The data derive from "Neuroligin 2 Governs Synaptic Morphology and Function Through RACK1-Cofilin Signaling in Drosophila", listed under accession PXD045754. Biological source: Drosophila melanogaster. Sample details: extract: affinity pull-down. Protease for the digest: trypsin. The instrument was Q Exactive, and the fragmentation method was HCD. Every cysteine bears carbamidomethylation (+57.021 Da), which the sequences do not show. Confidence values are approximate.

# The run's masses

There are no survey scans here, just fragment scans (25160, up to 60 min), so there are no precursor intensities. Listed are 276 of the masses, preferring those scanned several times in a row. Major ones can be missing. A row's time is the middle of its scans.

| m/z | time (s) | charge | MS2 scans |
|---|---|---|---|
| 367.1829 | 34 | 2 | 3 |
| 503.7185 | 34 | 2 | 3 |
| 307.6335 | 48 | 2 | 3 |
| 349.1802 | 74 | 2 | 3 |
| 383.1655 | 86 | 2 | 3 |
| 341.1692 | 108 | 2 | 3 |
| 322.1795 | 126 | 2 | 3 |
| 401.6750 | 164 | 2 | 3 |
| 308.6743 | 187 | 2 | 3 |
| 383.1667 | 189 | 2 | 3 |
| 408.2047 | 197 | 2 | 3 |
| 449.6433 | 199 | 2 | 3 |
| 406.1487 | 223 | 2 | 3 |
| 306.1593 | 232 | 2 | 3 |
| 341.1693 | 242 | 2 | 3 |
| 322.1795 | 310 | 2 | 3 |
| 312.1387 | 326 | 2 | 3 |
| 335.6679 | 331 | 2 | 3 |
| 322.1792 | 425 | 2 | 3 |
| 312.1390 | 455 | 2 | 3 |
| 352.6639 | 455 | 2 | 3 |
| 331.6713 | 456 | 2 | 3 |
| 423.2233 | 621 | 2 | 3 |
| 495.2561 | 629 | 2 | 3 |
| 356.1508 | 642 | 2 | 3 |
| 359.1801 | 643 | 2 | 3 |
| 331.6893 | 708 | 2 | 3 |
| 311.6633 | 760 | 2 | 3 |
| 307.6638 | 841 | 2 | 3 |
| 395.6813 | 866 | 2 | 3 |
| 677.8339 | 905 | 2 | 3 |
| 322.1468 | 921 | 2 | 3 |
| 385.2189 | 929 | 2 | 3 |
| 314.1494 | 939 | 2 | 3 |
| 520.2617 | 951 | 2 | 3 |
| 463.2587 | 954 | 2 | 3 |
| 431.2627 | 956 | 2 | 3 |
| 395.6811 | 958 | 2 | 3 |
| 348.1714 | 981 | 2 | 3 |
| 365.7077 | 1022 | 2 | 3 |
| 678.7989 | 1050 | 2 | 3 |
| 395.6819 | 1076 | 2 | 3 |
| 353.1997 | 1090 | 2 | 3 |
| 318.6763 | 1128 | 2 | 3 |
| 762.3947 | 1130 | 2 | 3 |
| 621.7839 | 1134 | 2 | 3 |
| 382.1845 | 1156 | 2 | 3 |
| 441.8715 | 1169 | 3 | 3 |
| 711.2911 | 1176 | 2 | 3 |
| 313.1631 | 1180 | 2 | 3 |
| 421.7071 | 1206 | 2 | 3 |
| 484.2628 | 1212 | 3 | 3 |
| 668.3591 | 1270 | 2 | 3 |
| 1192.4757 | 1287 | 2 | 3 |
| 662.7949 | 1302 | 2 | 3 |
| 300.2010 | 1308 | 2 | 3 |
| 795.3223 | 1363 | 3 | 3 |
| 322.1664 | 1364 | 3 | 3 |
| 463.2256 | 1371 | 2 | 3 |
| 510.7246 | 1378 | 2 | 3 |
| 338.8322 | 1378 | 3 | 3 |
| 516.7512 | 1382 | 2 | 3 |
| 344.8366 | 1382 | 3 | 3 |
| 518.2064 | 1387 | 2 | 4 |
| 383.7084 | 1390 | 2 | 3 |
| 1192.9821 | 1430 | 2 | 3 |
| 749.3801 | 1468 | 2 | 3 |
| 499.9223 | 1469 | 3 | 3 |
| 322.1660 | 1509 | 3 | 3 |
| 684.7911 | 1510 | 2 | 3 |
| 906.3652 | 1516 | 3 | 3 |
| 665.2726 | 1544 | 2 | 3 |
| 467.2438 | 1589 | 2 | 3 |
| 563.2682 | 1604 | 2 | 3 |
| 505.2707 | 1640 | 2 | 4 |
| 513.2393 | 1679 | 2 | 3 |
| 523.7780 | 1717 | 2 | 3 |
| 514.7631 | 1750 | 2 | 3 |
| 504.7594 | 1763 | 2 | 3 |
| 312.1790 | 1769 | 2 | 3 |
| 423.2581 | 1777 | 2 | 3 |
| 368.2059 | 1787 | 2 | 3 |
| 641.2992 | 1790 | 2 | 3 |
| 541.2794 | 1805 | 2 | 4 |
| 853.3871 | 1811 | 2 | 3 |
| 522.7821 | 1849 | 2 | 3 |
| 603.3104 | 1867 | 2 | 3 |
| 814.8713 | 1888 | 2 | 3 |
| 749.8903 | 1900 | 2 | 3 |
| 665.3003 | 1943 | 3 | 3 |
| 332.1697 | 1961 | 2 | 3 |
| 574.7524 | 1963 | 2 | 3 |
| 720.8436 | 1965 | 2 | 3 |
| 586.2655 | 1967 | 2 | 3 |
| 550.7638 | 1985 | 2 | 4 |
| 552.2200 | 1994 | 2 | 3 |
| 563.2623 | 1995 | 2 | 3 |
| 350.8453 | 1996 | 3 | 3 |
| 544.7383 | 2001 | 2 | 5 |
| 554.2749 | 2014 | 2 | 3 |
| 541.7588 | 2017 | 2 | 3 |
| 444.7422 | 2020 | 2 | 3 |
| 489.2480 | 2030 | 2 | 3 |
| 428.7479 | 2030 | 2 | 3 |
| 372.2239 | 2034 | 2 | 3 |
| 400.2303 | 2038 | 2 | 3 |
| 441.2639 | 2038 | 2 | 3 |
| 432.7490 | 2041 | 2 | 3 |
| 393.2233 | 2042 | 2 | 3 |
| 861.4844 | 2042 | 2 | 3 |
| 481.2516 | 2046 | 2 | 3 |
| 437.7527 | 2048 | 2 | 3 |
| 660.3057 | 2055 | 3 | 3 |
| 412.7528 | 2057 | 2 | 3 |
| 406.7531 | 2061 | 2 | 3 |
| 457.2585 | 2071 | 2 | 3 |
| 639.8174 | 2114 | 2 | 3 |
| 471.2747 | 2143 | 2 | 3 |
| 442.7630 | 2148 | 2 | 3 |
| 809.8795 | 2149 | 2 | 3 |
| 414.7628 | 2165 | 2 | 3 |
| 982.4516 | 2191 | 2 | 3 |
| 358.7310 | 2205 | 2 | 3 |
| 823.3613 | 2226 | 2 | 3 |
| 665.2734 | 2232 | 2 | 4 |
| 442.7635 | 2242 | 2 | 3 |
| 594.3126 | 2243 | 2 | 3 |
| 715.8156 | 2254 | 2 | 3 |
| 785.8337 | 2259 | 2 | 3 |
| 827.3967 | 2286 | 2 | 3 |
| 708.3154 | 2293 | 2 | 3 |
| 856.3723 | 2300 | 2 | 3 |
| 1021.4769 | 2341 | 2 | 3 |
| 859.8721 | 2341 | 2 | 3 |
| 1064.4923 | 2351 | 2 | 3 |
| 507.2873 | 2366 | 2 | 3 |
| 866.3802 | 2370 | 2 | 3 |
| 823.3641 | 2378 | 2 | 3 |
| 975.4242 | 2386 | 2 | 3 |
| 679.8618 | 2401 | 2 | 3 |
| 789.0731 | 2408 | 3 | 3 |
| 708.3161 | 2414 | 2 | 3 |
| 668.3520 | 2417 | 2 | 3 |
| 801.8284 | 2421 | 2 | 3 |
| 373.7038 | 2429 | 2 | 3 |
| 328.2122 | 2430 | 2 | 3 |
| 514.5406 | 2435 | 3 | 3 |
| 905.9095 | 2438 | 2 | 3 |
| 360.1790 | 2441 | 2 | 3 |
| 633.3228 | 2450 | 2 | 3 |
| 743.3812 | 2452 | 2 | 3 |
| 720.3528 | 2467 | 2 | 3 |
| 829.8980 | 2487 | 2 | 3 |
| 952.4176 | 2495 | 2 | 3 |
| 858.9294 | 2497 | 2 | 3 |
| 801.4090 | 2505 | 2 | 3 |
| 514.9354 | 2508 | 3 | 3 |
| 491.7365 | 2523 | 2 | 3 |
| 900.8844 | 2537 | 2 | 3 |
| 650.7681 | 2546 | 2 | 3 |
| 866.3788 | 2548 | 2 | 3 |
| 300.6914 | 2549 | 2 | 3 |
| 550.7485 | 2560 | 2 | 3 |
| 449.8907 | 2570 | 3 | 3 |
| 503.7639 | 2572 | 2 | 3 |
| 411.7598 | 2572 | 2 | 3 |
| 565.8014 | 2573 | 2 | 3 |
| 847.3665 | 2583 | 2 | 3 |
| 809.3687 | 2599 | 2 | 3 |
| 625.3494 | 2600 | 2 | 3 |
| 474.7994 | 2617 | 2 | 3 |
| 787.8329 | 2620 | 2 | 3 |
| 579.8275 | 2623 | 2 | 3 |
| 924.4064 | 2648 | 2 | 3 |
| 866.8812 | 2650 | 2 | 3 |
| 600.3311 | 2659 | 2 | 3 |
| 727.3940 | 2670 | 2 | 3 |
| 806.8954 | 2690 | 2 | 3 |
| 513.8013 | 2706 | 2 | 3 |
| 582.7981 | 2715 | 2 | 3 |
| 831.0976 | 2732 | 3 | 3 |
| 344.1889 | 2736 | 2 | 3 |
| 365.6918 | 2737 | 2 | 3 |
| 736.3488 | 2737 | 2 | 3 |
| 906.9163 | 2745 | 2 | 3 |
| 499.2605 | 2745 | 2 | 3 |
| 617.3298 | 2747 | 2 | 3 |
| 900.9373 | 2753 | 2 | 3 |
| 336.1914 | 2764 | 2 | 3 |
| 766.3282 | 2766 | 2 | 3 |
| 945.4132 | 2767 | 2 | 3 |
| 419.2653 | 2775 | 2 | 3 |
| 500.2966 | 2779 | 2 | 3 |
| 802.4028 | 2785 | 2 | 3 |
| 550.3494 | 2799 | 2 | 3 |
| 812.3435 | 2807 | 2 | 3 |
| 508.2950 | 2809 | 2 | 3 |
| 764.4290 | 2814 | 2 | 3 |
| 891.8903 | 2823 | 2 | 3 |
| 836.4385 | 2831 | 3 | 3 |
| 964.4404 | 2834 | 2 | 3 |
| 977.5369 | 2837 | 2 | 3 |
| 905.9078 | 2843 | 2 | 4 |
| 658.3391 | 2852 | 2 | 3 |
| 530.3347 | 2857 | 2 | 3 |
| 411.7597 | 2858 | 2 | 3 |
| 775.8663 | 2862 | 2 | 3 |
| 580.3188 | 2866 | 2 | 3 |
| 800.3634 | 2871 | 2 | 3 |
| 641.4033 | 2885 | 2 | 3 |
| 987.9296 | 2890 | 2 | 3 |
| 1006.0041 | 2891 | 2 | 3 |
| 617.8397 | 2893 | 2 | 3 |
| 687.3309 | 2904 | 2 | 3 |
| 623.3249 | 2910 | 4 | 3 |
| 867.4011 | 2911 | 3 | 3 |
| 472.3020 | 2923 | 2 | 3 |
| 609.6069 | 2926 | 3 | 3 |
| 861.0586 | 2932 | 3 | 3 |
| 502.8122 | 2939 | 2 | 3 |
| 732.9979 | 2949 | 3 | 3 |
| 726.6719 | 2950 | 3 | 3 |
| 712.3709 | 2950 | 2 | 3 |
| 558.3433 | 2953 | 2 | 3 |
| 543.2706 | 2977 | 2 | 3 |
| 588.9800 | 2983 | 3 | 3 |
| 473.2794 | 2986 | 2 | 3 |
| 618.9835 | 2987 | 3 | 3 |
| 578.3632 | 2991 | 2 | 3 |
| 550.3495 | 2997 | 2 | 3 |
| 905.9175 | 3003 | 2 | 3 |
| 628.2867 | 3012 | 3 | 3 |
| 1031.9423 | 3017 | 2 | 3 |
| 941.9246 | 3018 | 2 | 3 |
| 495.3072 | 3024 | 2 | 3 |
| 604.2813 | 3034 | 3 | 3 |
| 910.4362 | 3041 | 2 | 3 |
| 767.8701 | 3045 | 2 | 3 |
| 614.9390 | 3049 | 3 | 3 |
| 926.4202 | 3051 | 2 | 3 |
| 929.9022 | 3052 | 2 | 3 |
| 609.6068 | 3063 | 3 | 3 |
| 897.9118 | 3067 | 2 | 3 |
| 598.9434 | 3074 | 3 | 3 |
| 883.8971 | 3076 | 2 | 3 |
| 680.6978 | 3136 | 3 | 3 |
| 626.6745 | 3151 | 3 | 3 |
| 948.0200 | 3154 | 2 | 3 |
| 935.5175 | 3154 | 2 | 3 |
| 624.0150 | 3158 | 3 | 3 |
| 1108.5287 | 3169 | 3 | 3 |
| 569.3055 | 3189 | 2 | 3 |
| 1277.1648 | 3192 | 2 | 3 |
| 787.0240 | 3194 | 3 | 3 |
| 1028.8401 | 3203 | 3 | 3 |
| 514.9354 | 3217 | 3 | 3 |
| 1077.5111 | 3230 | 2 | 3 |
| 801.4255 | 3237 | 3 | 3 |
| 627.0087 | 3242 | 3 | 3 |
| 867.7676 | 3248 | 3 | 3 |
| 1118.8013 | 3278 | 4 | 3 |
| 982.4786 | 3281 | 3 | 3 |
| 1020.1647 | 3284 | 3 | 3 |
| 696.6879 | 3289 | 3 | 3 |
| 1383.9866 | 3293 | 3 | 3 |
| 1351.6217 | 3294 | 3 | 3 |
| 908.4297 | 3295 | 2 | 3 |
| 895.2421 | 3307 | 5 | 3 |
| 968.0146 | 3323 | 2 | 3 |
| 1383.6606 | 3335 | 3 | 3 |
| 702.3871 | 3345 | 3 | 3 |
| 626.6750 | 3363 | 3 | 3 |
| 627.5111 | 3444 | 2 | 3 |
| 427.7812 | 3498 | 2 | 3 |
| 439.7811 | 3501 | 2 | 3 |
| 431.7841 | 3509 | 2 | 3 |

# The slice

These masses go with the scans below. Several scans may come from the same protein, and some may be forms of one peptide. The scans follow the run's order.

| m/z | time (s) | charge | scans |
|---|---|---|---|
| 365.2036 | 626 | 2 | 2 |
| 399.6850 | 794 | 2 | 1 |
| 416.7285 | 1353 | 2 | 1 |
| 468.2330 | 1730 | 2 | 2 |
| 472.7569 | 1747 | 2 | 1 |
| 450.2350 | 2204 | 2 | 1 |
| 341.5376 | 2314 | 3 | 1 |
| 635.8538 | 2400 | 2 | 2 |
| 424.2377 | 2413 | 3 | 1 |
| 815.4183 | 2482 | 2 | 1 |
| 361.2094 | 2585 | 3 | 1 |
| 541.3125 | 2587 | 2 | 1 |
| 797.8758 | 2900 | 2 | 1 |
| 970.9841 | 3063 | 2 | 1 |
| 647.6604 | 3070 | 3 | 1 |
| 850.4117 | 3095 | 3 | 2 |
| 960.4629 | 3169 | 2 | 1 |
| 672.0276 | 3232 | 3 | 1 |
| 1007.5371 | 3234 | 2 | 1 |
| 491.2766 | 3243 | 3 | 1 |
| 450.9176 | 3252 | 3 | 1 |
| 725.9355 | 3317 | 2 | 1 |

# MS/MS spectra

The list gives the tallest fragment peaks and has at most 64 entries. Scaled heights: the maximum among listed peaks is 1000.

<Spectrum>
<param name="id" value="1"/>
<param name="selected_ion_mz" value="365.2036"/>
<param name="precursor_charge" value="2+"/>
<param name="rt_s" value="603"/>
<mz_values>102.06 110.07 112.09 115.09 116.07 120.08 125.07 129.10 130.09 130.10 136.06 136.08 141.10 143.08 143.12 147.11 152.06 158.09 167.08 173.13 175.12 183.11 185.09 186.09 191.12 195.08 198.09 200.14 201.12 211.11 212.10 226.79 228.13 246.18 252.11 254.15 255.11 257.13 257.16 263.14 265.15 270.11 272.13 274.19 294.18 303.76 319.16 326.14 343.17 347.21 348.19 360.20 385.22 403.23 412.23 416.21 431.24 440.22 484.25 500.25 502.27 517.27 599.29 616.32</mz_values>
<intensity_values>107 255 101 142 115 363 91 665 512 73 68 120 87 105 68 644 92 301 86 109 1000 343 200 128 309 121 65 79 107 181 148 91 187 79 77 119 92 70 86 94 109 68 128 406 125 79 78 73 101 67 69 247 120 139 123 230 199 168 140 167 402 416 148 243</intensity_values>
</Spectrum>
Assignments: 112.09 immonium R-NH3, 158.09 y1-NH3, 175.12 y1, 200.14 a2, 211.11 b2-NH3, 228.13 b2, 257.13 internal-NAA, 272.13 y2-NH3, 343.17 y3-NH3, 360.20 y3, 431.24 y4, 502.27 y5, 599.29 y6-NH3, 616.32 y6
Candidates, best first:
1) LNAAANR, 98%

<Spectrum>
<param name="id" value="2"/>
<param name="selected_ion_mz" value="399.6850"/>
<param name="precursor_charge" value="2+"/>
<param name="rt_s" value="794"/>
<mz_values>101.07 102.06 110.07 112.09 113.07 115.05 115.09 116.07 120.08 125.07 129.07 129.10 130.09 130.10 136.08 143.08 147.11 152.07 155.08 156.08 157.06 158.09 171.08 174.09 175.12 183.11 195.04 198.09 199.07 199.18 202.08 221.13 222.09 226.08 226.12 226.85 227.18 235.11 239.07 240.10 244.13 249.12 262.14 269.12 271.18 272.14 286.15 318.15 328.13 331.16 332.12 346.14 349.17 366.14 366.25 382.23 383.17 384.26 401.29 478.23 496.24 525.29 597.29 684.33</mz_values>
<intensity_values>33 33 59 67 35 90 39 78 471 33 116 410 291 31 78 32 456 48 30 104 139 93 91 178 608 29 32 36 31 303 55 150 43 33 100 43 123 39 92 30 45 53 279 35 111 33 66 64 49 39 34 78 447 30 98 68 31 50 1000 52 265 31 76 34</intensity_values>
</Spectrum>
Assignments: 120.08 immonium F, 129.10 y1-H2O, 130.09 y1-NH3, 147.11 y1, 174.09 a2, 202.08 b2, 244.13 y2-H2O, 262.14 y2, 331.16 y3-H2O, 349.17 y3, 478.23 y4-H2O, 496.24 y4, 597.29 y5
Candidates, best first:
1) NSTFSDK, 99%

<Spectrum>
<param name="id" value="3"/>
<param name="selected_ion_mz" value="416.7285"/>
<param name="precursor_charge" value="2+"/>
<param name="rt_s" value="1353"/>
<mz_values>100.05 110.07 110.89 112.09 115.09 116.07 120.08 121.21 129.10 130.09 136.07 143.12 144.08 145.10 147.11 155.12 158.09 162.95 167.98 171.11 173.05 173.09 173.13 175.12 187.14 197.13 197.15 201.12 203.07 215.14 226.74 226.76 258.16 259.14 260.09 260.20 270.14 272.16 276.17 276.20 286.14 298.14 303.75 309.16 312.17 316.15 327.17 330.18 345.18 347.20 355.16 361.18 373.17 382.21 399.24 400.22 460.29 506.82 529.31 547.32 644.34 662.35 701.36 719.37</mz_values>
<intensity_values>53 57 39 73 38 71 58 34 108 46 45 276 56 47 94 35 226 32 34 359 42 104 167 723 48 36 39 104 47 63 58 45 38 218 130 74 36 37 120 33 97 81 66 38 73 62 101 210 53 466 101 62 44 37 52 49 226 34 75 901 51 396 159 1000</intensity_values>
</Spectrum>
Assignments: 112.09 immonium R-NH3, 143.12 a2, 145.10 internal-AT-CO, 158.09 y1-NH3, 171.11 b2, 173.05 internal-GD, 173.09 internal-AT, 173.13 internal-SI-CO, 175.12 y1, 201.12 internal-SI, 203.07 internal-DS, 258.16 y2-H2O, 259.14 y2-NH3, 260.09 internal-GDS, 272.16 internal-SIA, 276.17 y2, 286.14 b3, 298.14 internal-DSI-H2O, 316.15 internal-DSI, 330.18 y3-NH3, 345.18 a4, 347.20 y3, 355.16 b4-H2O, 373.17 b4, 460.29 y4, 529.31 y5-H2O, 547.32 y5, 662.35 y6, 701.36 y7-H2O, 719.37 y7
Candidates, best first:
1) LGDSIATR, 99%

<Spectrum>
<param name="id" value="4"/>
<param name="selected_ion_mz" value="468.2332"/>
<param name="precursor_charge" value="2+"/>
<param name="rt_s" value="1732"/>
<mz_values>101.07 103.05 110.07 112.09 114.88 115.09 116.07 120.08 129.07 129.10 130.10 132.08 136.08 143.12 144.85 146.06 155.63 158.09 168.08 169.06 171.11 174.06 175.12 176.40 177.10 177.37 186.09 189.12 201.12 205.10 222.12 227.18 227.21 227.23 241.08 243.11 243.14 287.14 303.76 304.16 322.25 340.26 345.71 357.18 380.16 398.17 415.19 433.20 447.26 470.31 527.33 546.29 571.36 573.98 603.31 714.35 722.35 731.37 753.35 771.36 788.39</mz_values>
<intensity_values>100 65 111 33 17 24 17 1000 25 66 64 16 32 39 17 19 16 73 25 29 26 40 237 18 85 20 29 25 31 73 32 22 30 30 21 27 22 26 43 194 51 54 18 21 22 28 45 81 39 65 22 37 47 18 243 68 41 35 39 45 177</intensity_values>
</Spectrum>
Assignments: 101.07 immonium Q, 112.09 immonium R-NH3, 120.08 immonium F, 143.12 internal-GL-CO, 158.09 y1-NH3, 171.11 internal-GL, 175.12 y1, 177.10 a2, 186.09 internal-GQ, 205.10 b2, 243.11 internal-GQG, 243.14 internal-LE, 287.14 y2-NH3, 304.16 y2, 357.18 y6-H2O^2, 415.19 y3-H2O, 433.20 y3, 546.29 y4, 603.31 y5, 714.35 y6-NH3, 731.37 y6, 771.36 y7-NH3, 788.39 y7
Candidates, best first:
1) FGQGLEER, 99%

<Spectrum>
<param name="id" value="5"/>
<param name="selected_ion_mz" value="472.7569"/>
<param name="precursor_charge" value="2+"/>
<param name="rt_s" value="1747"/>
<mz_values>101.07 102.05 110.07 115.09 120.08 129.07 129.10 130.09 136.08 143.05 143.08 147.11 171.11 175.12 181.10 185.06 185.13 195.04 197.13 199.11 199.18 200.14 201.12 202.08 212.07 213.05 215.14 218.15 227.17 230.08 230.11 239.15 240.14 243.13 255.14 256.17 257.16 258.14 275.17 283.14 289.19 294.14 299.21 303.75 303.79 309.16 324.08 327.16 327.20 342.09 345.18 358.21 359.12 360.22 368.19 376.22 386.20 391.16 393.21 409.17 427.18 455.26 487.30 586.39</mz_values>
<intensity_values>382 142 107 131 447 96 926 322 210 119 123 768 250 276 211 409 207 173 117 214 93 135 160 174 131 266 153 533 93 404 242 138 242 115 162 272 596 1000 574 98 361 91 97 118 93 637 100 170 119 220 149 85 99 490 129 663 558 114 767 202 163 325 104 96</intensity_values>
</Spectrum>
Assignments: 102.05 immonium E, 129.10 y1-H2O, 130.09 y1-NH3, 147.11 y1, 200.14 y2-H2O, 201.12 y2-NH3, 202.08 a2, 212.07 b2-H2O, 213.05 b2-NH3, 218.15 y2, 230.08 b2, 289.19 y3, 327.20 internal-IAAA, 342.09 b3-NH3, 359.12 b3, 360.22 y4, 586.39 y6
Candidates, best first:
1) DNEIIAAAK, 99%

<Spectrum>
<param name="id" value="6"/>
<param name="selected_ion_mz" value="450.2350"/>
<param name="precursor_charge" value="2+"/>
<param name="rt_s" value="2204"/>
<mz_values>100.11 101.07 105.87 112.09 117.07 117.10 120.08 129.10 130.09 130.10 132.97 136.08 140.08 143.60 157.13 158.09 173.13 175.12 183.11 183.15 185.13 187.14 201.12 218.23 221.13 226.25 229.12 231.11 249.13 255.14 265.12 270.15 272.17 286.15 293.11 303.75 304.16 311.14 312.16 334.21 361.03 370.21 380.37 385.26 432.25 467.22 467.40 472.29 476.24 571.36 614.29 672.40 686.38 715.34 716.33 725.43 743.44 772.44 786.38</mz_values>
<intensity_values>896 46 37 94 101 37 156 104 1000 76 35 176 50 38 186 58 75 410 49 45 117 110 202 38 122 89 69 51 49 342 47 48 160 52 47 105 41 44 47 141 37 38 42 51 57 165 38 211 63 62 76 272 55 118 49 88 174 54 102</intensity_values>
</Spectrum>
Assignments: 112.09 immonium R-NH3, 120.08 immonium F, 136.08 immonium Y, 157.13 a2, 158.09 y1-NH3, 175.12 y1, 185.13 b2, 286.15 y2-H2O, 304.16 y2, 467.22 y3, 614.29 y4, 715.34 y5, 786.38 y6
Candidates, best first:
1) LATFYER, 99%

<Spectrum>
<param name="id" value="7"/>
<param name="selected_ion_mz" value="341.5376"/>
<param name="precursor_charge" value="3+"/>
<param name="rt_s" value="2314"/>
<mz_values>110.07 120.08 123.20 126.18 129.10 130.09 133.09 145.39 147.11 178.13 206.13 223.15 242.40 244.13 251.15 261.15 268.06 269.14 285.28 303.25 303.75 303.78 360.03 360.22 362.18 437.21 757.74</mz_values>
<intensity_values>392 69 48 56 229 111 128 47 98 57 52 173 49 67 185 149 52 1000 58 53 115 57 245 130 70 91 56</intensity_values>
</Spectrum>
Assignments: 110.07 immonium H, 129.10 y1-H2O, 130.09 y1-NH3, 147.11 y1, 223.15 a2, 244.13 y2-NH3, 251.15 b2, 261.15 y2, 360.22 y3, 362.18 b3-H2O, 437.21 b4
Candidates, best first:
1) HLEGLIVNK, 99%

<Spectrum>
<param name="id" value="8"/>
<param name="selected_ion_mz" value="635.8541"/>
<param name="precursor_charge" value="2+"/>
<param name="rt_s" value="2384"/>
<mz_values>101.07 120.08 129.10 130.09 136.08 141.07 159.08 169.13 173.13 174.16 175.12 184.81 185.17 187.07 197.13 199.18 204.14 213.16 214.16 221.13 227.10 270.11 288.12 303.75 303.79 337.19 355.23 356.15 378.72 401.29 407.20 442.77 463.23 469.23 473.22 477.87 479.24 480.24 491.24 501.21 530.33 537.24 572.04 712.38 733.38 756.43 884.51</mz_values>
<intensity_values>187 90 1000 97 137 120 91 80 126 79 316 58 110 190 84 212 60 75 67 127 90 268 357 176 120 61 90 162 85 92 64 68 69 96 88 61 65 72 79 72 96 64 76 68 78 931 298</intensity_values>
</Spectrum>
Assignments: 159.08 a2, 175.12 y1, 187.07 b2, 270.11 b3-H2O, 288.12 b3, 356.15 internal-PEE, 378.72 y6^2, 401.29 y3, 442.77 y7^2, 469.23 internal-PEEL, 530.33 y4, 756.43 y6, 884.51 y7
Candidates, best first:
1) ADTVKPEELLR, 99%

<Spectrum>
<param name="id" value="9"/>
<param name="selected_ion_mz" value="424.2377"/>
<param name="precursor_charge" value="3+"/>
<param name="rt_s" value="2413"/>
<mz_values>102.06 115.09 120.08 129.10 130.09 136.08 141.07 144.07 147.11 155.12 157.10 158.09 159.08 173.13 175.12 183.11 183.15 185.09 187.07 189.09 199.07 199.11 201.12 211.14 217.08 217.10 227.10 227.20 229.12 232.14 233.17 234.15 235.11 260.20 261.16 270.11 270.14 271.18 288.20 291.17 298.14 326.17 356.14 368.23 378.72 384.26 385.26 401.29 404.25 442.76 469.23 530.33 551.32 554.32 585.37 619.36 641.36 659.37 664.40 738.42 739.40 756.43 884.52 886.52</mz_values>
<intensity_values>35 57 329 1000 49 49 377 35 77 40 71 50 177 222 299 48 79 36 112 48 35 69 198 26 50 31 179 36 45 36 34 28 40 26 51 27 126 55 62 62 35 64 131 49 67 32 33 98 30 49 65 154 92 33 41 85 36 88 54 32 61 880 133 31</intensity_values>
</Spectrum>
The same neutral mass as scan 8, at another charge and at about the same time. The peaks in common include scan 8's b2, y1, y3, y4, y6, y6^2, y7 and y7^2.
Assignments: 102.06 immonium E, 158.09 y1-NH3, 159.08 a2, 175.12 y1, 187.07 b2, 271.18 y2-NH3, 288.20 y2, 356.14 internal-PEE, 378.72 y6^2, 384.26 y3-NH3, 401.29 y3, 442.76 y7^2, 469.23 internal-PEEL, 530.33 y4, 641.36 y5-H2O, 659.37 y5, 738.42 y6-H2O, 739.40 y6-NH3, 756.43 y6, 884.52 y7
Candidates, best first:
1) ADTVKPEELLR, 99%

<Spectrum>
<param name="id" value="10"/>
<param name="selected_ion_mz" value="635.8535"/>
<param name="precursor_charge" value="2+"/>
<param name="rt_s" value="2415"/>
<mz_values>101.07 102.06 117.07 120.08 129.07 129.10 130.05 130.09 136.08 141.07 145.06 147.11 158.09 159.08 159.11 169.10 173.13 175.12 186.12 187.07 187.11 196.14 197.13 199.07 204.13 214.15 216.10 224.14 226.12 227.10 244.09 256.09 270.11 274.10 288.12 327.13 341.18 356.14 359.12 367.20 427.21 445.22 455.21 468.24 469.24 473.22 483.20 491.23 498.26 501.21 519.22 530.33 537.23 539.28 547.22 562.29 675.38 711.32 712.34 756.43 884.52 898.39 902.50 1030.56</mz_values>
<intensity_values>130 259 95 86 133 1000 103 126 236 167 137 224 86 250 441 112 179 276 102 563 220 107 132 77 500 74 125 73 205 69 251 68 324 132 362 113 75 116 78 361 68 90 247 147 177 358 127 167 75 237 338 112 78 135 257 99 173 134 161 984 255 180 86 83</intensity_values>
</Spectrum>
The same neutral mass as scan 9, at another charge and at about the same time. Recurring here: that scan's b2, y1, y4, y6 and y7.
Assignments: 102.06 immonium E, 158.09 y1-NH3, 159.08 a2, 175.12 y1, 187.07 b2, 270.11 b3-H2O, 288.12 b3, 356.14 internal-PEE, 498.26 b5-NH3, 530.33 y4, 756.43 y6, 884.52 y7
Candidates, best first:
1) ADTVKPEELLR, 99%

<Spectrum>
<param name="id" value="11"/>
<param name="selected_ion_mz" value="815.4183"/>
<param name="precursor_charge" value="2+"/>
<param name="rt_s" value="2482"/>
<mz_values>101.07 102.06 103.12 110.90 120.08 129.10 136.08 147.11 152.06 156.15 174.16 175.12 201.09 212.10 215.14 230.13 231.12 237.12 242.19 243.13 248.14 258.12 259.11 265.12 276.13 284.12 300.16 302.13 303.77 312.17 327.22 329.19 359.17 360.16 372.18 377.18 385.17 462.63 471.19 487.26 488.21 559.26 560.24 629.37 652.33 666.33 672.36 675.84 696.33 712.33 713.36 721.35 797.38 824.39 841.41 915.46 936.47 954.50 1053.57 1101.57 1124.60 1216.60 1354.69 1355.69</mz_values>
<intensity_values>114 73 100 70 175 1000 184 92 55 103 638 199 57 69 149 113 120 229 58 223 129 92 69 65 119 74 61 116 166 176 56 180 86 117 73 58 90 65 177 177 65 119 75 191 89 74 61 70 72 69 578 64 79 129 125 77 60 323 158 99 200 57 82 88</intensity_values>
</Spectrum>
Assignments: 101.07 a1, 102.06 immonium E, 120.08 immonium F, 175.12 y1, 201.09 internal-EA, 248.14 a2, 258.12 b2-H2O, 259.11 b2-NH3, 276.13 b2, 284.12 internal-PEG, 302.13 internal-TEA, 312.17 y3-NH3, 329.19 y3, 359.17 b3-H2O, 360.16 b3-NH3, 377.18 b3, 385.17 internal-PEGT, 487.26 y5, 488.21 b4-H2O, 559.26 b5-H2O, 560.24 b5-NH3, 696.33 y7-NH3, 713.36 y7, 824.39 y8-NH3, 841.41 y8, 936.47 y9-H2O, 954.50 y9, 1053.57 y10, 1124.60 y11, 1354.69 y13
Candidates, best first:
1) QFTEAVLQPEGTPGR, 99%

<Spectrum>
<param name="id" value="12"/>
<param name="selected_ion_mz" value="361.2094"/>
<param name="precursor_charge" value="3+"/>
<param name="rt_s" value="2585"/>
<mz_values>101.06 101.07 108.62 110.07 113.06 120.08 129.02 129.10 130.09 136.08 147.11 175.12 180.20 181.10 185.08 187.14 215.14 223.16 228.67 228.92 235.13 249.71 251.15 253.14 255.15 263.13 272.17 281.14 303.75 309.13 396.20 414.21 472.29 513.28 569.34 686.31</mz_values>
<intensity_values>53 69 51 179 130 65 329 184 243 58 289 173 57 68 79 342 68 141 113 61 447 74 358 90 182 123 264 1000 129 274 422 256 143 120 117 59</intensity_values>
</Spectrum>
Assignments: 110.07 immonium H, 136.08 immonium Y, 175.12 y1, 223.16 a2, 251.15 b2, 255.15 y2-NH3, 272.17 y2, 396.20 b3-H2O, 414.21 b3, 472.29 y4, 513.28 b4, 569.34 y5
Candidates, best first:
1) HLYVPTVPR, 99%

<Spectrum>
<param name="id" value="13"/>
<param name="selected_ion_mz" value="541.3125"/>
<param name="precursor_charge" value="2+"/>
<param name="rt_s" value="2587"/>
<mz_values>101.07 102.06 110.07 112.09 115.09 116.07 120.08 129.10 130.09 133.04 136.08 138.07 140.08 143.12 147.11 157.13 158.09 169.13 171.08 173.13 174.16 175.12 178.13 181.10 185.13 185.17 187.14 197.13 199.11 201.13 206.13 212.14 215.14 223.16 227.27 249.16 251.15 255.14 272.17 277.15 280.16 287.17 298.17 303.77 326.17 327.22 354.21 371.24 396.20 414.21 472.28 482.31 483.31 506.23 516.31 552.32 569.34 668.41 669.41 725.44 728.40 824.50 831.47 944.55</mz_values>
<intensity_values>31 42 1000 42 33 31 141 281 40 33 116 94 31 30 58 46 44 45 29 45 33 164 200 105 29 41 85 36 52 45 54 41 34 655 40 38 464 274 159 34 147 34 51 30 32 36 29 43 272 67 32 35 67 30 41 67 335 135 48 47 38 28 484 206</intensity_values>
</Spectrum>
The same neutral mass as scan 12, in a different charge state and at about the same time. Shared peaks include scan 12's b2, b3, y1, y2, y4 and y5.
Assignments: 110.07 immonium H, 112.09 immonium R-NH3, 136.08 immonium Y, 158.09 y1-NH3, 169.13 internal-VP-CO, 173.13 internal-TV-CO, 175.12 y1, 181.10 internal-PT-H2O, 197.13 internal-VP, 199.11 internal-PT, 201.13 internal-TV, 223.16 a2, 249.16 internal-LY-CO, 251.15 b2, 255.14 y2-NH3, 272.17 y2, 277.15 internal-LY, 280.16 internal-VPT-H2O, 298.17 internal-VPT, 354.21 y3-NH3, 371.24 y3, 396.20 b3-H2O, 414.21 b3, 472.28 y4, 552.32 y5-NH3, 569.34 y5, 668.41 y6, 831.47 y7, 944.55 y8
Candidates, best first:
1) HLYVPTVPR, 99%

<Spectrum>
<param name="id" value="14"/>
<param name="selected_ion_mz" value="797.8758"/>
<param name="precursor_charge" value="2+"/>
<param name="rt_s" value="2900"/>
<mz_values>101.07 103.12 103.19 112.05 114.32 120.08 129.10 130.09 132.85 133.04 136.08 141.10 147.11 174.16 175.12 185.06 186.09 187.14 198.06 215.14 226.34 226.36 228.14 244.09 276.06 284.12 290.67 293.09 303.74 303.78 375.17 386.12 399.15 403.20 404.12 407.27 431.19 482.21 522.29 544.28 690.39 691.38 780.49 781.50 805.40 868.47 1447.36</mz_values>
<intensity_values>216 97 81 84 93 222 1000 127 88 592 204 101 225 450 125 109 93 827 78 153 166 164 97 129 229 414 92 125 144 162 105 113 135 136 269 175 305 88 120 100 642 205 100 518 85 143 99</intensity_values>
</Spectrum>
Assignments: 101.07 immonium Q, 120.08 immonium F, 129.10 y1-H2O, 130.09 y1-NH3, 133.04 immonium C(cam), 147.11 y1, 187.14 a2, 215.14 b2, 284.12 internal-DPA, 375.17 b3, 399.15 internal-DPAD, 404.12 internal-CDQ, 407.27 y3, 431.19 internal-PADF, 522.29 y4, 544.28 y10-H2O^2, 690.39 y6, 805.40 y7
Candidates, best first:
1) TLCDQATDPADFIK, 99%

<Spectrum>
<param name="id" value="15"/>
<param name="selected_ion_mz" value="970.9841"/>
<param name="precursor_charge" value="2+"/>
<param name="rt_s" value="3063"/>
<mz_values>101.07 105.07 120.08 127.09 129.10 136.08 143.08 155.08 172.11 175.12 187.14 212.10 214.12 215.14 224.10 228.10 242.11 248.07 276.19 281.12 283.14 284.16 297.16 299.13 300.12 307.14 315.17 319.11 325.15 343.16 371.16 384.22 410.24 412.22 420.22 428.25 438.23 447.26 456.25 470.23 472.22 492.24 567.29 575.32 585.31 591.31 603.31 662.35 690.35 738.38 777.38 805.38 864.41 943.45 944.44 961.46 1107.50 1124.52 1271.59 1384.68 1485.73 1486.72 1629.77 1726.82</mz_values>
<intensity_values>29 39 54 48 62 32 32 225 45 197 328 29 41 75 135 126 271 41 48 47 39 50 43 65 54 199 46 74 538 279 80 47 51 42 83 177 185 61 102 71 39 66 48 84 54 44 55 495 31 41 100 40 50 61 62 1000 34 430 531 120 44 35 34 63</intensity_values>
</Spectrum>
Assignments: 120.08 immonium F, 127.09 internal-PG-CO, 136.08 immonium Y, 155.08 internal-PG, 175.12 y1, 187.14 a2, 215.14 b2, 224.10 internal-PGS-H2O, 242.11 internal-PGS, 343.16 internal-PGST, 371.16 internal-PSDA, 428.25 a5, 438.23 b5-H2O, 456.25 b5, 470.23 internal-PSDAV, 492.24 y4, 591.31 y5, 603.31 internal-PGSTIF, 662.35 y6, 864.41 y8, 943.45 y9-H2O, 944.44 y9-NH3, 961.46 y9, 1107.50 y10-NH3, 1124.52 y10, 1271.59 y11, 1384.68 y12, 1485.73 y13, 1629.77 y15, 1726.82 y16
Candidates, best first:
1) TIPGSTIFYPSDAVSTER, 99%

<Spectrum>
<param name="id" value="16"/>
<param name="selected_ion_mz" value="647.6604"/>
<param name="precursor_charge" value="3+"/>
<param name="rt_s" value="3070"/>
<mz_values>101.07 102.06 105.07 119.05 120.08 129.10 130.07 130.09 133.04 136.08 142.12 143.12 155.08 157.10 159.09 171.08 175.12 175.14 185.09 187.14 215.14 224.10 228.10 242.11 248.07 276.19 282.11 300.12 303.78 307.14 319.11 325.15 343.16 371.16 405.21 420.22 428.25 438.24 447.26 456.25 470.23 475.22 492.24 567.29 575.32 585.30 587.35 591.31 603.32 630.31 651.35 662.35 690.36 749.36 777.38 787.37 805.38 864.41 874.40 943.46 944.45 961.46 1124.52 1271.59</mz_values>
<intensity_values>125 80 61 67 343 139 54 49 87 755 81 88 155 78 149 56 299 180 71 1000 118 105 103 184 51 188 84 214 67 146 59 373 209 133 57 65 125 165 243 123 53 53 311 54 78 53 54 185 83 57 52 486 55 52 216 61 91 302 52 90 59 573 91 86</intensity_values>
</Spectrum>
The same neutral mass as scan 15, in a different charge state and at about the same time. The peaks in common include scan 15's y1, y4, y5, y6, y8, y9, y10 and y11.
Assignments: 102.06 immonium E, 120.08 immonium F, 136.08 immonium Y, 155.08 internal-PG, 157.10 internal-PS-CO, 175.12 y1, 185.09 internal-PS, 187.14 a2, 215.14 b2, 224.10 internal-PGS-H2O, 242.11 internal-PGS, 282.11 internal-PSD-H2O, 300.12 internal-PSD, 343.16 internal-PGST, 371.16 internal-PSDA, 405.21 y3, 428.25 a5, 438.24 b5-H2O, 456.25 b5, 470.23 internal-PSDAV, 475.22 y4-NH3, 492.24 y4, 591.31 y5, 662.35 y6, 777.38 y7, 864.41 y8, 943.46 y9-H2O, 961.46 y9, 1124.52 y10, 1271.59 y11
Candidates, best first:
1) TIPGSTIFYPSDAVSTER, 99%

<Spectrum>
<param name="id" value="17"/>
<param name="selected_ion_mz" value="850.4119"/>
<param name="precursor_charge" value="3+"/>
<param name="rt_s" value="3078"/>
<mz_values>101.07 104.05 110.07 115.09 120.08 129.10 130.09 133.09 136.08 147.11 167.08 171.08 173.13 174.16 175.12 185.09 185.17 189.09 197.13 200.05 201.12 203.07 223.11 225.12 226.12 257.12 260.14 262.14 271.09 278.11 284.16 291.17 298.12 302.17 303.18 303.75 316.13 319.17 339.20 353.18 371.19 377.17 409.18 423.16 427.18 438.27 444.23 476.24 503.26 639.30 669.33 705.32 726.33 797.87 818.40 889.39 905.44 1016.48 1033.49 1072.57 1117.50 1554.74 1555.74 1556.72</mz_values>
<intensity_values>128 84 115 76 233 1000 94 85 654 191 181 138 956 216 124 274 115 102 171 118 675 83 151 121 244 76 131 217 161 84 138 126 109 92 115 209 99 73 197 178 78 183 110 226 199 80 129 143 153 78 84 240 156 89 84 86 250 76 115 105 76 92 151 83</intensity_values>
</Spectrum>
Assignments: 101.07 immonium Q, 104.05 immonium M, 129.10 y1-H2O, 130.09 y1-NH3, 136.08 immonium Y, 147.11 y1, 173.13 a2, 189.09 y3^2, 201.12 b2, 262.14 y2, 284.16 b3-H2O, 298.12 internal-PSM-H2O, 302.17 b3, 316.13 internal-PSM, 339.20 internal-PQL, 371.19 b4-H2O, 377.17 y3, 438.27 internal-PQLV, 444.23 internal-PSMK, 476.24 y4, 639.30 y5, 726.33 y6, 889.39 y7, 1554.74 y13, 1555.74 y13 iso1
Candidates, best first:
1) SLTSYPSMKPQLVNNYSYVDDK, 90%

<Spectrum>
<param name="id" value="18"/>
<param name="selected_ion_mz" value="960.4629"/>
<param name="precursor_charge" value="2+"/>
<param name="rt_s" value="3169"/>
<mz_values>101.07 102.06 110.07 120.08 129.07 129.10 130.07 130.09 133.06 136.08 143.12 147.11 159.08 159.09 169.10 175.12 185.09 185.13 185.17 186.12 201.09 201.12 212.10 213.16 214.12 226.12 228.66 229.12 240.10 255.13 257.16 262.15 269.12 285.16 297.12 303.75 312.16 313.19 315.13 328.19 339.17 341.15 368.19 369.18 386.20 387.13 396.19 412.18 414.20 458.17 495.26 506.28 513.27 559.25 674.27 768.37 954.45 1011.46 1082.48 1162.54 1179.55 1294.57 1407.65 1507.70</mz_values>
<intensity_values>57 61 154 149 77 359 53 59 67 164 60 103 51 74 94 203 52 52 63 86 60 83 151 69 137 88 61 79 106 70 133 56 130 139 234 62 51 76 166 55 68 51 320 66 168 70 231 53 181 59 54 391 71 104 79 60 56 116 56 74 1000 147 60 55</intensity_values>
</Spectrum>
Assignments: 101.07 internal-AG-CO, 102.06 a1, 120.08 immonium F, 129.07 internal-AG, 169.10 internal-PA, 175.12 y1, 185.17 internal-VI-CO, 201.09 b2, 201.12 internal-ID-CO, 213.16 internal-VI, 214.12 internal-GGV, 226.12 internal-PAG, 229.12 internal-ID, 240.10 b3-H2O, 262.15 y2, 285.16 internal-AGGV, 297.12 b4-H2O, 313.19 internal-GGVV, 315.13 b4, 341.15 internal-DPAG, 386.20 a5, 396.19 b5-H2O, 412.18 internal-PAGGE, 414.20 b5, 495.26 b6-H2O, 506.28 y4, 513.27 b6, 768.37 y6, 1011.46 y9, 1082.48 y10, 1179.55 y11, 1294.57 y12, 1407.65 y13
Candidates, best first:
1) EAGGVVIDPAGGEFDIMSR, 99%

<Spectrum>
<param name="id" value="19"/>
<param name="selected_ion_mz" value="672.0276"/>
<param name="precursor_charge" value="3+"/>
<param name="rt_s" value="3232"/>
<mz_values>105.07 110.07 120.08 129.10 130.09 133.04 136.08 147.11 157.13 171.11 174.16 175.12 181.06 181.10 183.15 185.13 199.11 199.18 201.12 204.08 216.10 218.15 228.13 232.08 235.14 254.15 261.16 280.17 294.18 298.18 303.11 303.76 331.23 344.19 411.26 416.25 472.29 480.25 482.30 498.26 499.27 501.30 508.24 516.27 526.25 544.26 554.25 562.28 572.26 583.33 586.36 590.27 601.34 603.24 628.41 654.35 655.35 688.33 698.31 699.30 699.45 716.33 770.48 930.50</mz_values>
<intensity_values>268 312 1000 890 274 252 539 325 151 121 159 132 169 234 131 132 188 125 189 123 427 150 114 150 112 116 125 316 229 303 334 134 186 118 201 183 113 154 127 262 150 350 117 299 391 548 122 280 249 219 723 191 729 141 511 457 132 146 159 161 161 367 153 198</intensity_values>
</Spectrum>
Assignments: 129.10 y1-H2O, 130.09 y1-NH3, 133.04 immonium C(cam), 147.11 y1, 201.12 y2-NH3, 216.10 b2, 218.15 y2, 228.13 internal-GGL, 280.17 internal-PTV-H2O, 298.18 internal-PTV, 303.11 internal-CAA, 331.23 y3, 482.30 internal-PTVLA, 603.24 b7, 628.41 y6, 688.33 a8, 698.31 b8-H2O, 699.30 b8-NH3, 699.45 y7, 716.33 b8, 770.48 y8, 930.50 y9
Candidates, best first:
1) SQESGGGLIAAICAAPTVLAK, 99%

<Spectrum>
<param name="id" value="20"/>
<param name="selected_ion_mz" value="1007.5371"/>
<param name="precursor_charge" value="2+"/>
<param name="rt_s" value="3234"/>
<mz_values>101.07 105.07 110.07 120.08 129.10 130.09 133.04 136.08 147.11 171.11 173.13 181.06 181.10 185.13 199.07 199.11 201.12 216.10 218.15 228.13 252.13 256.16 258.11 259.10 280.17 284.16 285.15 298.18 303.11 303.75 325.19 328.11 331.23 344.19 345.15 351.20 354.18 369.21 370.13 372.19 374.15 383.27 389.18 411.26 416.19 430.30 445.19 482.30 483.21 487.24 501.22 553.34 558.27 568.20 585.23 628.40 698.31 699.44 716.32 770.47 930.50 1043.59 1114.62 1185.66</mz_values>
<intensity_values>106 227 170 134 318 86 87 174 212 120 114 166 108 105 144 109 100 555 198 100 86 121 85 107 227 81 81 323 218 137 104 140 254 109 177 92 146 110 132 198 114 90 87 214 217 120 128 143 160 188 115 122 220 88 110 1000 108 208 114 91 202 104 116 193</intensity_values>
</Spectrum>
The same neutral mass as scan 19, in a different charge state and at about the same time. Recurring here: scan 19's b8, y1, y2, y3, y6, y7, y8 and y9.
Assignments: 101.07 immonium Q, 129.10 y1-H2O, 130.09 y1-NH3, 133.04 immonium C(cam), 147.11 y1, 199.07 b2-NH3, 201.12 y2-NH3, 216.10 b2, 218.15 y2, 228.13 internal-GGL, 256.16 internal-IAA, 259.10 internal-SGGG, 280.17 internal-PTV-H2O, 285.15 internal-GGGL, 298.18 internal-PTV, 303.11 internal-CAA, 328.11 b3-NH3, 331.23 y3, 369.21 internal-APTV, 411.26 internal-PTVL, 416.19 internal-AAIC, 430.30 y4, 482.30 internal-PTVLA, 585.23 b7-H2O, 628.40 y6, 698.31 b8-H2O, 699.44 y7, 716.32 b8, 770.47 y8, 930.50 y9, 1043.59 y10, 1114.62 y11, 1185.66 y12
Candidates, best first:
1) SQESGGGLIAAICAAPTVLAK, 99%

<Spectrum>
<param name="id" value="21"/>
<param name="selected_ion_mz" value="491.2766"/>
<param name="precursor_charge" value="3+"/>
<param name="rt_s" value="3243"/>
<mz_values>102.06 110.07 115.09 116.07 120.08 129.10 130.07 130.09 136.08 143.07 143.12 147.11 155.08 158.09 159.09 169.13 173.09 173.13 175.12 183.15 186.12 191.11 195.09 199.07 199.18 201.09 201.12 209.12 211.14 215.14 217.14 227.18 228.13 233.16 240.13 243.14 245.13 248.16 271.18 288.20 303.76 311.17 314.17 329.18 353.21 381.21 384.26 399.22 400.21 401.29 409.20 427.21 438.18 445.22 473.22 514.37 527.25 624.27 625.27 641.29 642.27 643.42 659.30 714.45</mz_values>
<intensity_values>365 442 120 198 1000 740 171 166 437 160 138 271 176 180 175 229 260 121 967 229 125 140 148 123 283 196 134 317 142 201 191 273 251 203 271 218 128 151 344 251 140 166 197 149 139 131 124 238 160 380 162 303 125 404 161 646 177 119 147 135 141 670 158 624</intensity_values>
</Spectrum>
Assignments: 102.06 a1, 158.09 y1-NH3, 175.12 y1, 240.13 b2-H2O, 271.18 y2-NH3, 288.20 y2, 311.17 b3-H2O, 314.17 internal-AEI, 329.18 b3, 384.26 y3-NH3, 401.29 y3, 514.37 y4, 527.25 b5-H2O, 641.29 b6-H2O, 642.27 b6-NH3, 643.42 y5, 659.30 b6, 714.45 y6
Candidates, best first:
1) EKATDNVAEIILR, 99%

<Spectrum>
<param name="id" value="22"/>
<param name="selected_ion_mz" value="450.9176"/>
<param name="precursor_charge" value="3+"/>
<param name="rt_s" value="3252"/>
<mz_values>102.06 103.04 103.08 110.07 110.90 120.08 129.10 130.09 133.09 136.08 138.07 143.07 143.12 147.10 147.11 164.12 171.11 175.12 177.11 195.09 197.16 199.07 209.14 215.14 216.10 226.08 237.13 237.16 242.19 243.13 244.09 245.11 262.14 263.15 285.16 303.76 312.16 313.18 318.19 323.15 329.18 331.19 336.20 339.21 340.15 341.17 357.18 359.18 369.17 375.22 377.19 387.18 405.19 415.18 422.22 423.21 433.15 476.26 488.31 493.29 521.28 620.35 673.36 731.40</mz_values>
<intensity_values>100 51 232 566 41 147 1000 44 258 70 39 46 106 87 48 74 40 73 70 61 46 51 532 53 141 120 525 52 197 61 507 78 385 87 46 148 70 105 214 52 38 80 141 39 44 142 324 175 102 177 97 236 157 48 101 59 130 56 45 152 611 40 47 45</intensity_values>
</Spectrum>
Assignments: 102.06 immonium E, 110.07 immonium H, 209.14 a2, 237.13 b2, 245.11 y2-NH3, 262.14 y2, 285.16 internal-VNA, 318.19 b3-H2O, 336.20 b3, 357.18 internal-NEI, 359.18 b7-NH3^2, 375.22 y3, 488.31 y4, 493.29 a5, 521.28 b5, 620.35 b6, 731.40 y6
Candidates, best first:
1) HVVNAVNEILKD, 99%

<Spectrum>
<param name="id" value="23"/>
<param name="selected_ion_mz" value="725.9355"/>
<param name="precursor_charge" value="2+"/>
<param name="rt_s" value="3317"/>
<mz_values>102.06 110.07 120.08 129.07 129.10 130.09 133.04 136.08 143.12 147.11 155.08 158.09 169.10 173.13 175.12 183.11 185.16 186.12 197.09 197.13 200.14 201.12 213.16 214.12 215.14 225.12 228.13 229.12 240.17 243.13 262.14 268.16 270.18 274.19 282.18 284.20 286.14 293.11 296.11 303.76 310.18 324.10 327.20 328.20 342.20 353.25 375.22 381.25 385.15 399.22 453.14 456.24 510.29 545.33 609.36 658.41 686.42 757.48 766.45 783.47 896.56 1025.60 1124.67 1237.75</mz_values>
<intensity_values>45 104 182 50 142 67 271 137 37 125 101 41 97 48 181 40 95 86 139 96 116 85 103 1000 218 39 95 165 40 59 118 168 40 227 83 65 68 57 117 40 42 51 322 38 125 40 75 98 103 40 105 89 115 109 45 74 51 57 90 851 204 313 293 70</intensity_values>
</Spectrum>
Assignments: 102.06 immonium E, 155.08 internal-PG, 158.09 y1-NH3, 175.12 y1, 185.16 internal-IV-CO, 186.12 a2, 197.09 b2-NH3, 200.14 internal-NI-CO, 201.12 internal-VE-CO, 213.16 internal-IV, 214.12 b2, 215.14 internal-EI-CO, 225.12 internal-EI-H2O, 228.13 internal-NI, 229.12 internal-VE, 243.13 internal-EI, 268.16 internal-IPG, 274.19 y2, 284.20 internal-GIL, 310.18 b3-NH3, 327.20 b3, 342.20 internal-IVE, 381.25 internal-IPGI, 456.24 internal-NIVE, 510.29 internal-PGILE, 609.36 internal-PGILEV, 686.42 y6, 766.45 y7-NH3, 783.47 y7, 896.56 y8, 1025.60 y9, 1124.67 y10, 1237.75 y11
Candidates, best first:
1) VNIVEIPGILEVR, 99%

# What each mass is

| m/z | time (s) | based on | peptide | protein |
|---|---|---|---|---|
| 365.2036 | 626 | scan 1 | LNAAANR | Vinc |
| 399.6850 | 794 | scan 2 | NSTFSDK | Tkt |
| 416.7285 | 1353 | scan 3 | LGDSIATR | Tkt |
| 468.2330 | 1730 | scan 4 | FGQGLEER | tmn |
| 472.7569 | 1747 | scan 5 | DNEIIAAAK | Vinc |
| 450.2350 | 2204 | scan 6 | LATFYER | Vha68-1 |
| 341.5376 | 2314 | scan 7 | HLEGLIVNK | Tkt |
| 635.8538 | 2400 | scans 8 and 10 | ADTVKPEELLR | tmn |
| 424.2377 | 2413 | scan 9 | ADTVKPEELLR | tmn |
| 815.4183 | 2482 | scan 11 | QFTEAVLQPEGTPGR | Vinc |
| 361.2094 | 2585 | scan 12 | HLYVPTVPR | Tkt |
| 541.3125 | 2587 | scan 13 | HLYVPTVPR | Tkt |
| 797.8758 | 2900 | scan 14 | TLCDQATDPADFIK | Vinc |
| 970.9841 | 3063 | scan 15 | TIPGSTIFYPSDAVSTER | Tkt |
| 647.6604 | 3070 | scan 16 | TIPGSTIFYPSDAVSTER | Tkt |
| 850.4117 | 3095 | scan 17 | SLTSYPSMKPQLVNNYSYVDDK | dj-1beta |
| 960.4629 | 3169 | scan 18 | EAGGVVIDPAGGEFDIMSR | Inositol-1-monophosphatase (Q7KTW5) |
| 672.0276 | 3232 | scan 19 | SQESGGGLIAAICAAPTVLAK | dj-1beta |
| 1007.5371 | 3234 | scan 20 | SQESGGGLIAAICAAPTVLAK | dj-1beta |
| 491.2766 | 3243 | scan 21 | EKATDNVAEIILR | tmn |
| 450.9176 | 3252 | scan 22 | HVVNAVNEILKD | Tkt |
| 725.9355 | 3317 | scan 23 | VNIVEIPGILEVR | tmn |

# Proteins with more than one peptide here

- Scans 1, 5, 11 and 14: 4 peptides of Vinculin (Vinc, O46037). These scans cover residues 493-507, 597-610, 669-675 and 810-818 of its 961 residues.
- Scans 2, 3, 7, 12, 13, 15, 16 and 22: 6 peptides of transketolase (Tkt, Q9VHN7). These scans cover residues 274-282, 315-322, 348-354, 443-460, 590-598 and 615-626 of its 626 residues.
- Scans 4, 8, 9, 10, 21 and 23: 4 peptides of RE20510p (tmn, Q8I0D4). These scans cover residues 525-537, 642-649, 663-675 and 734-744 of its 952 residues.
- Scans 17, 19 and 20: 2 peptides of Protein dj-1beta (dj-1beta, Q9VA37). These scans cover residues 92-112 and 120-141 of its 187 residues.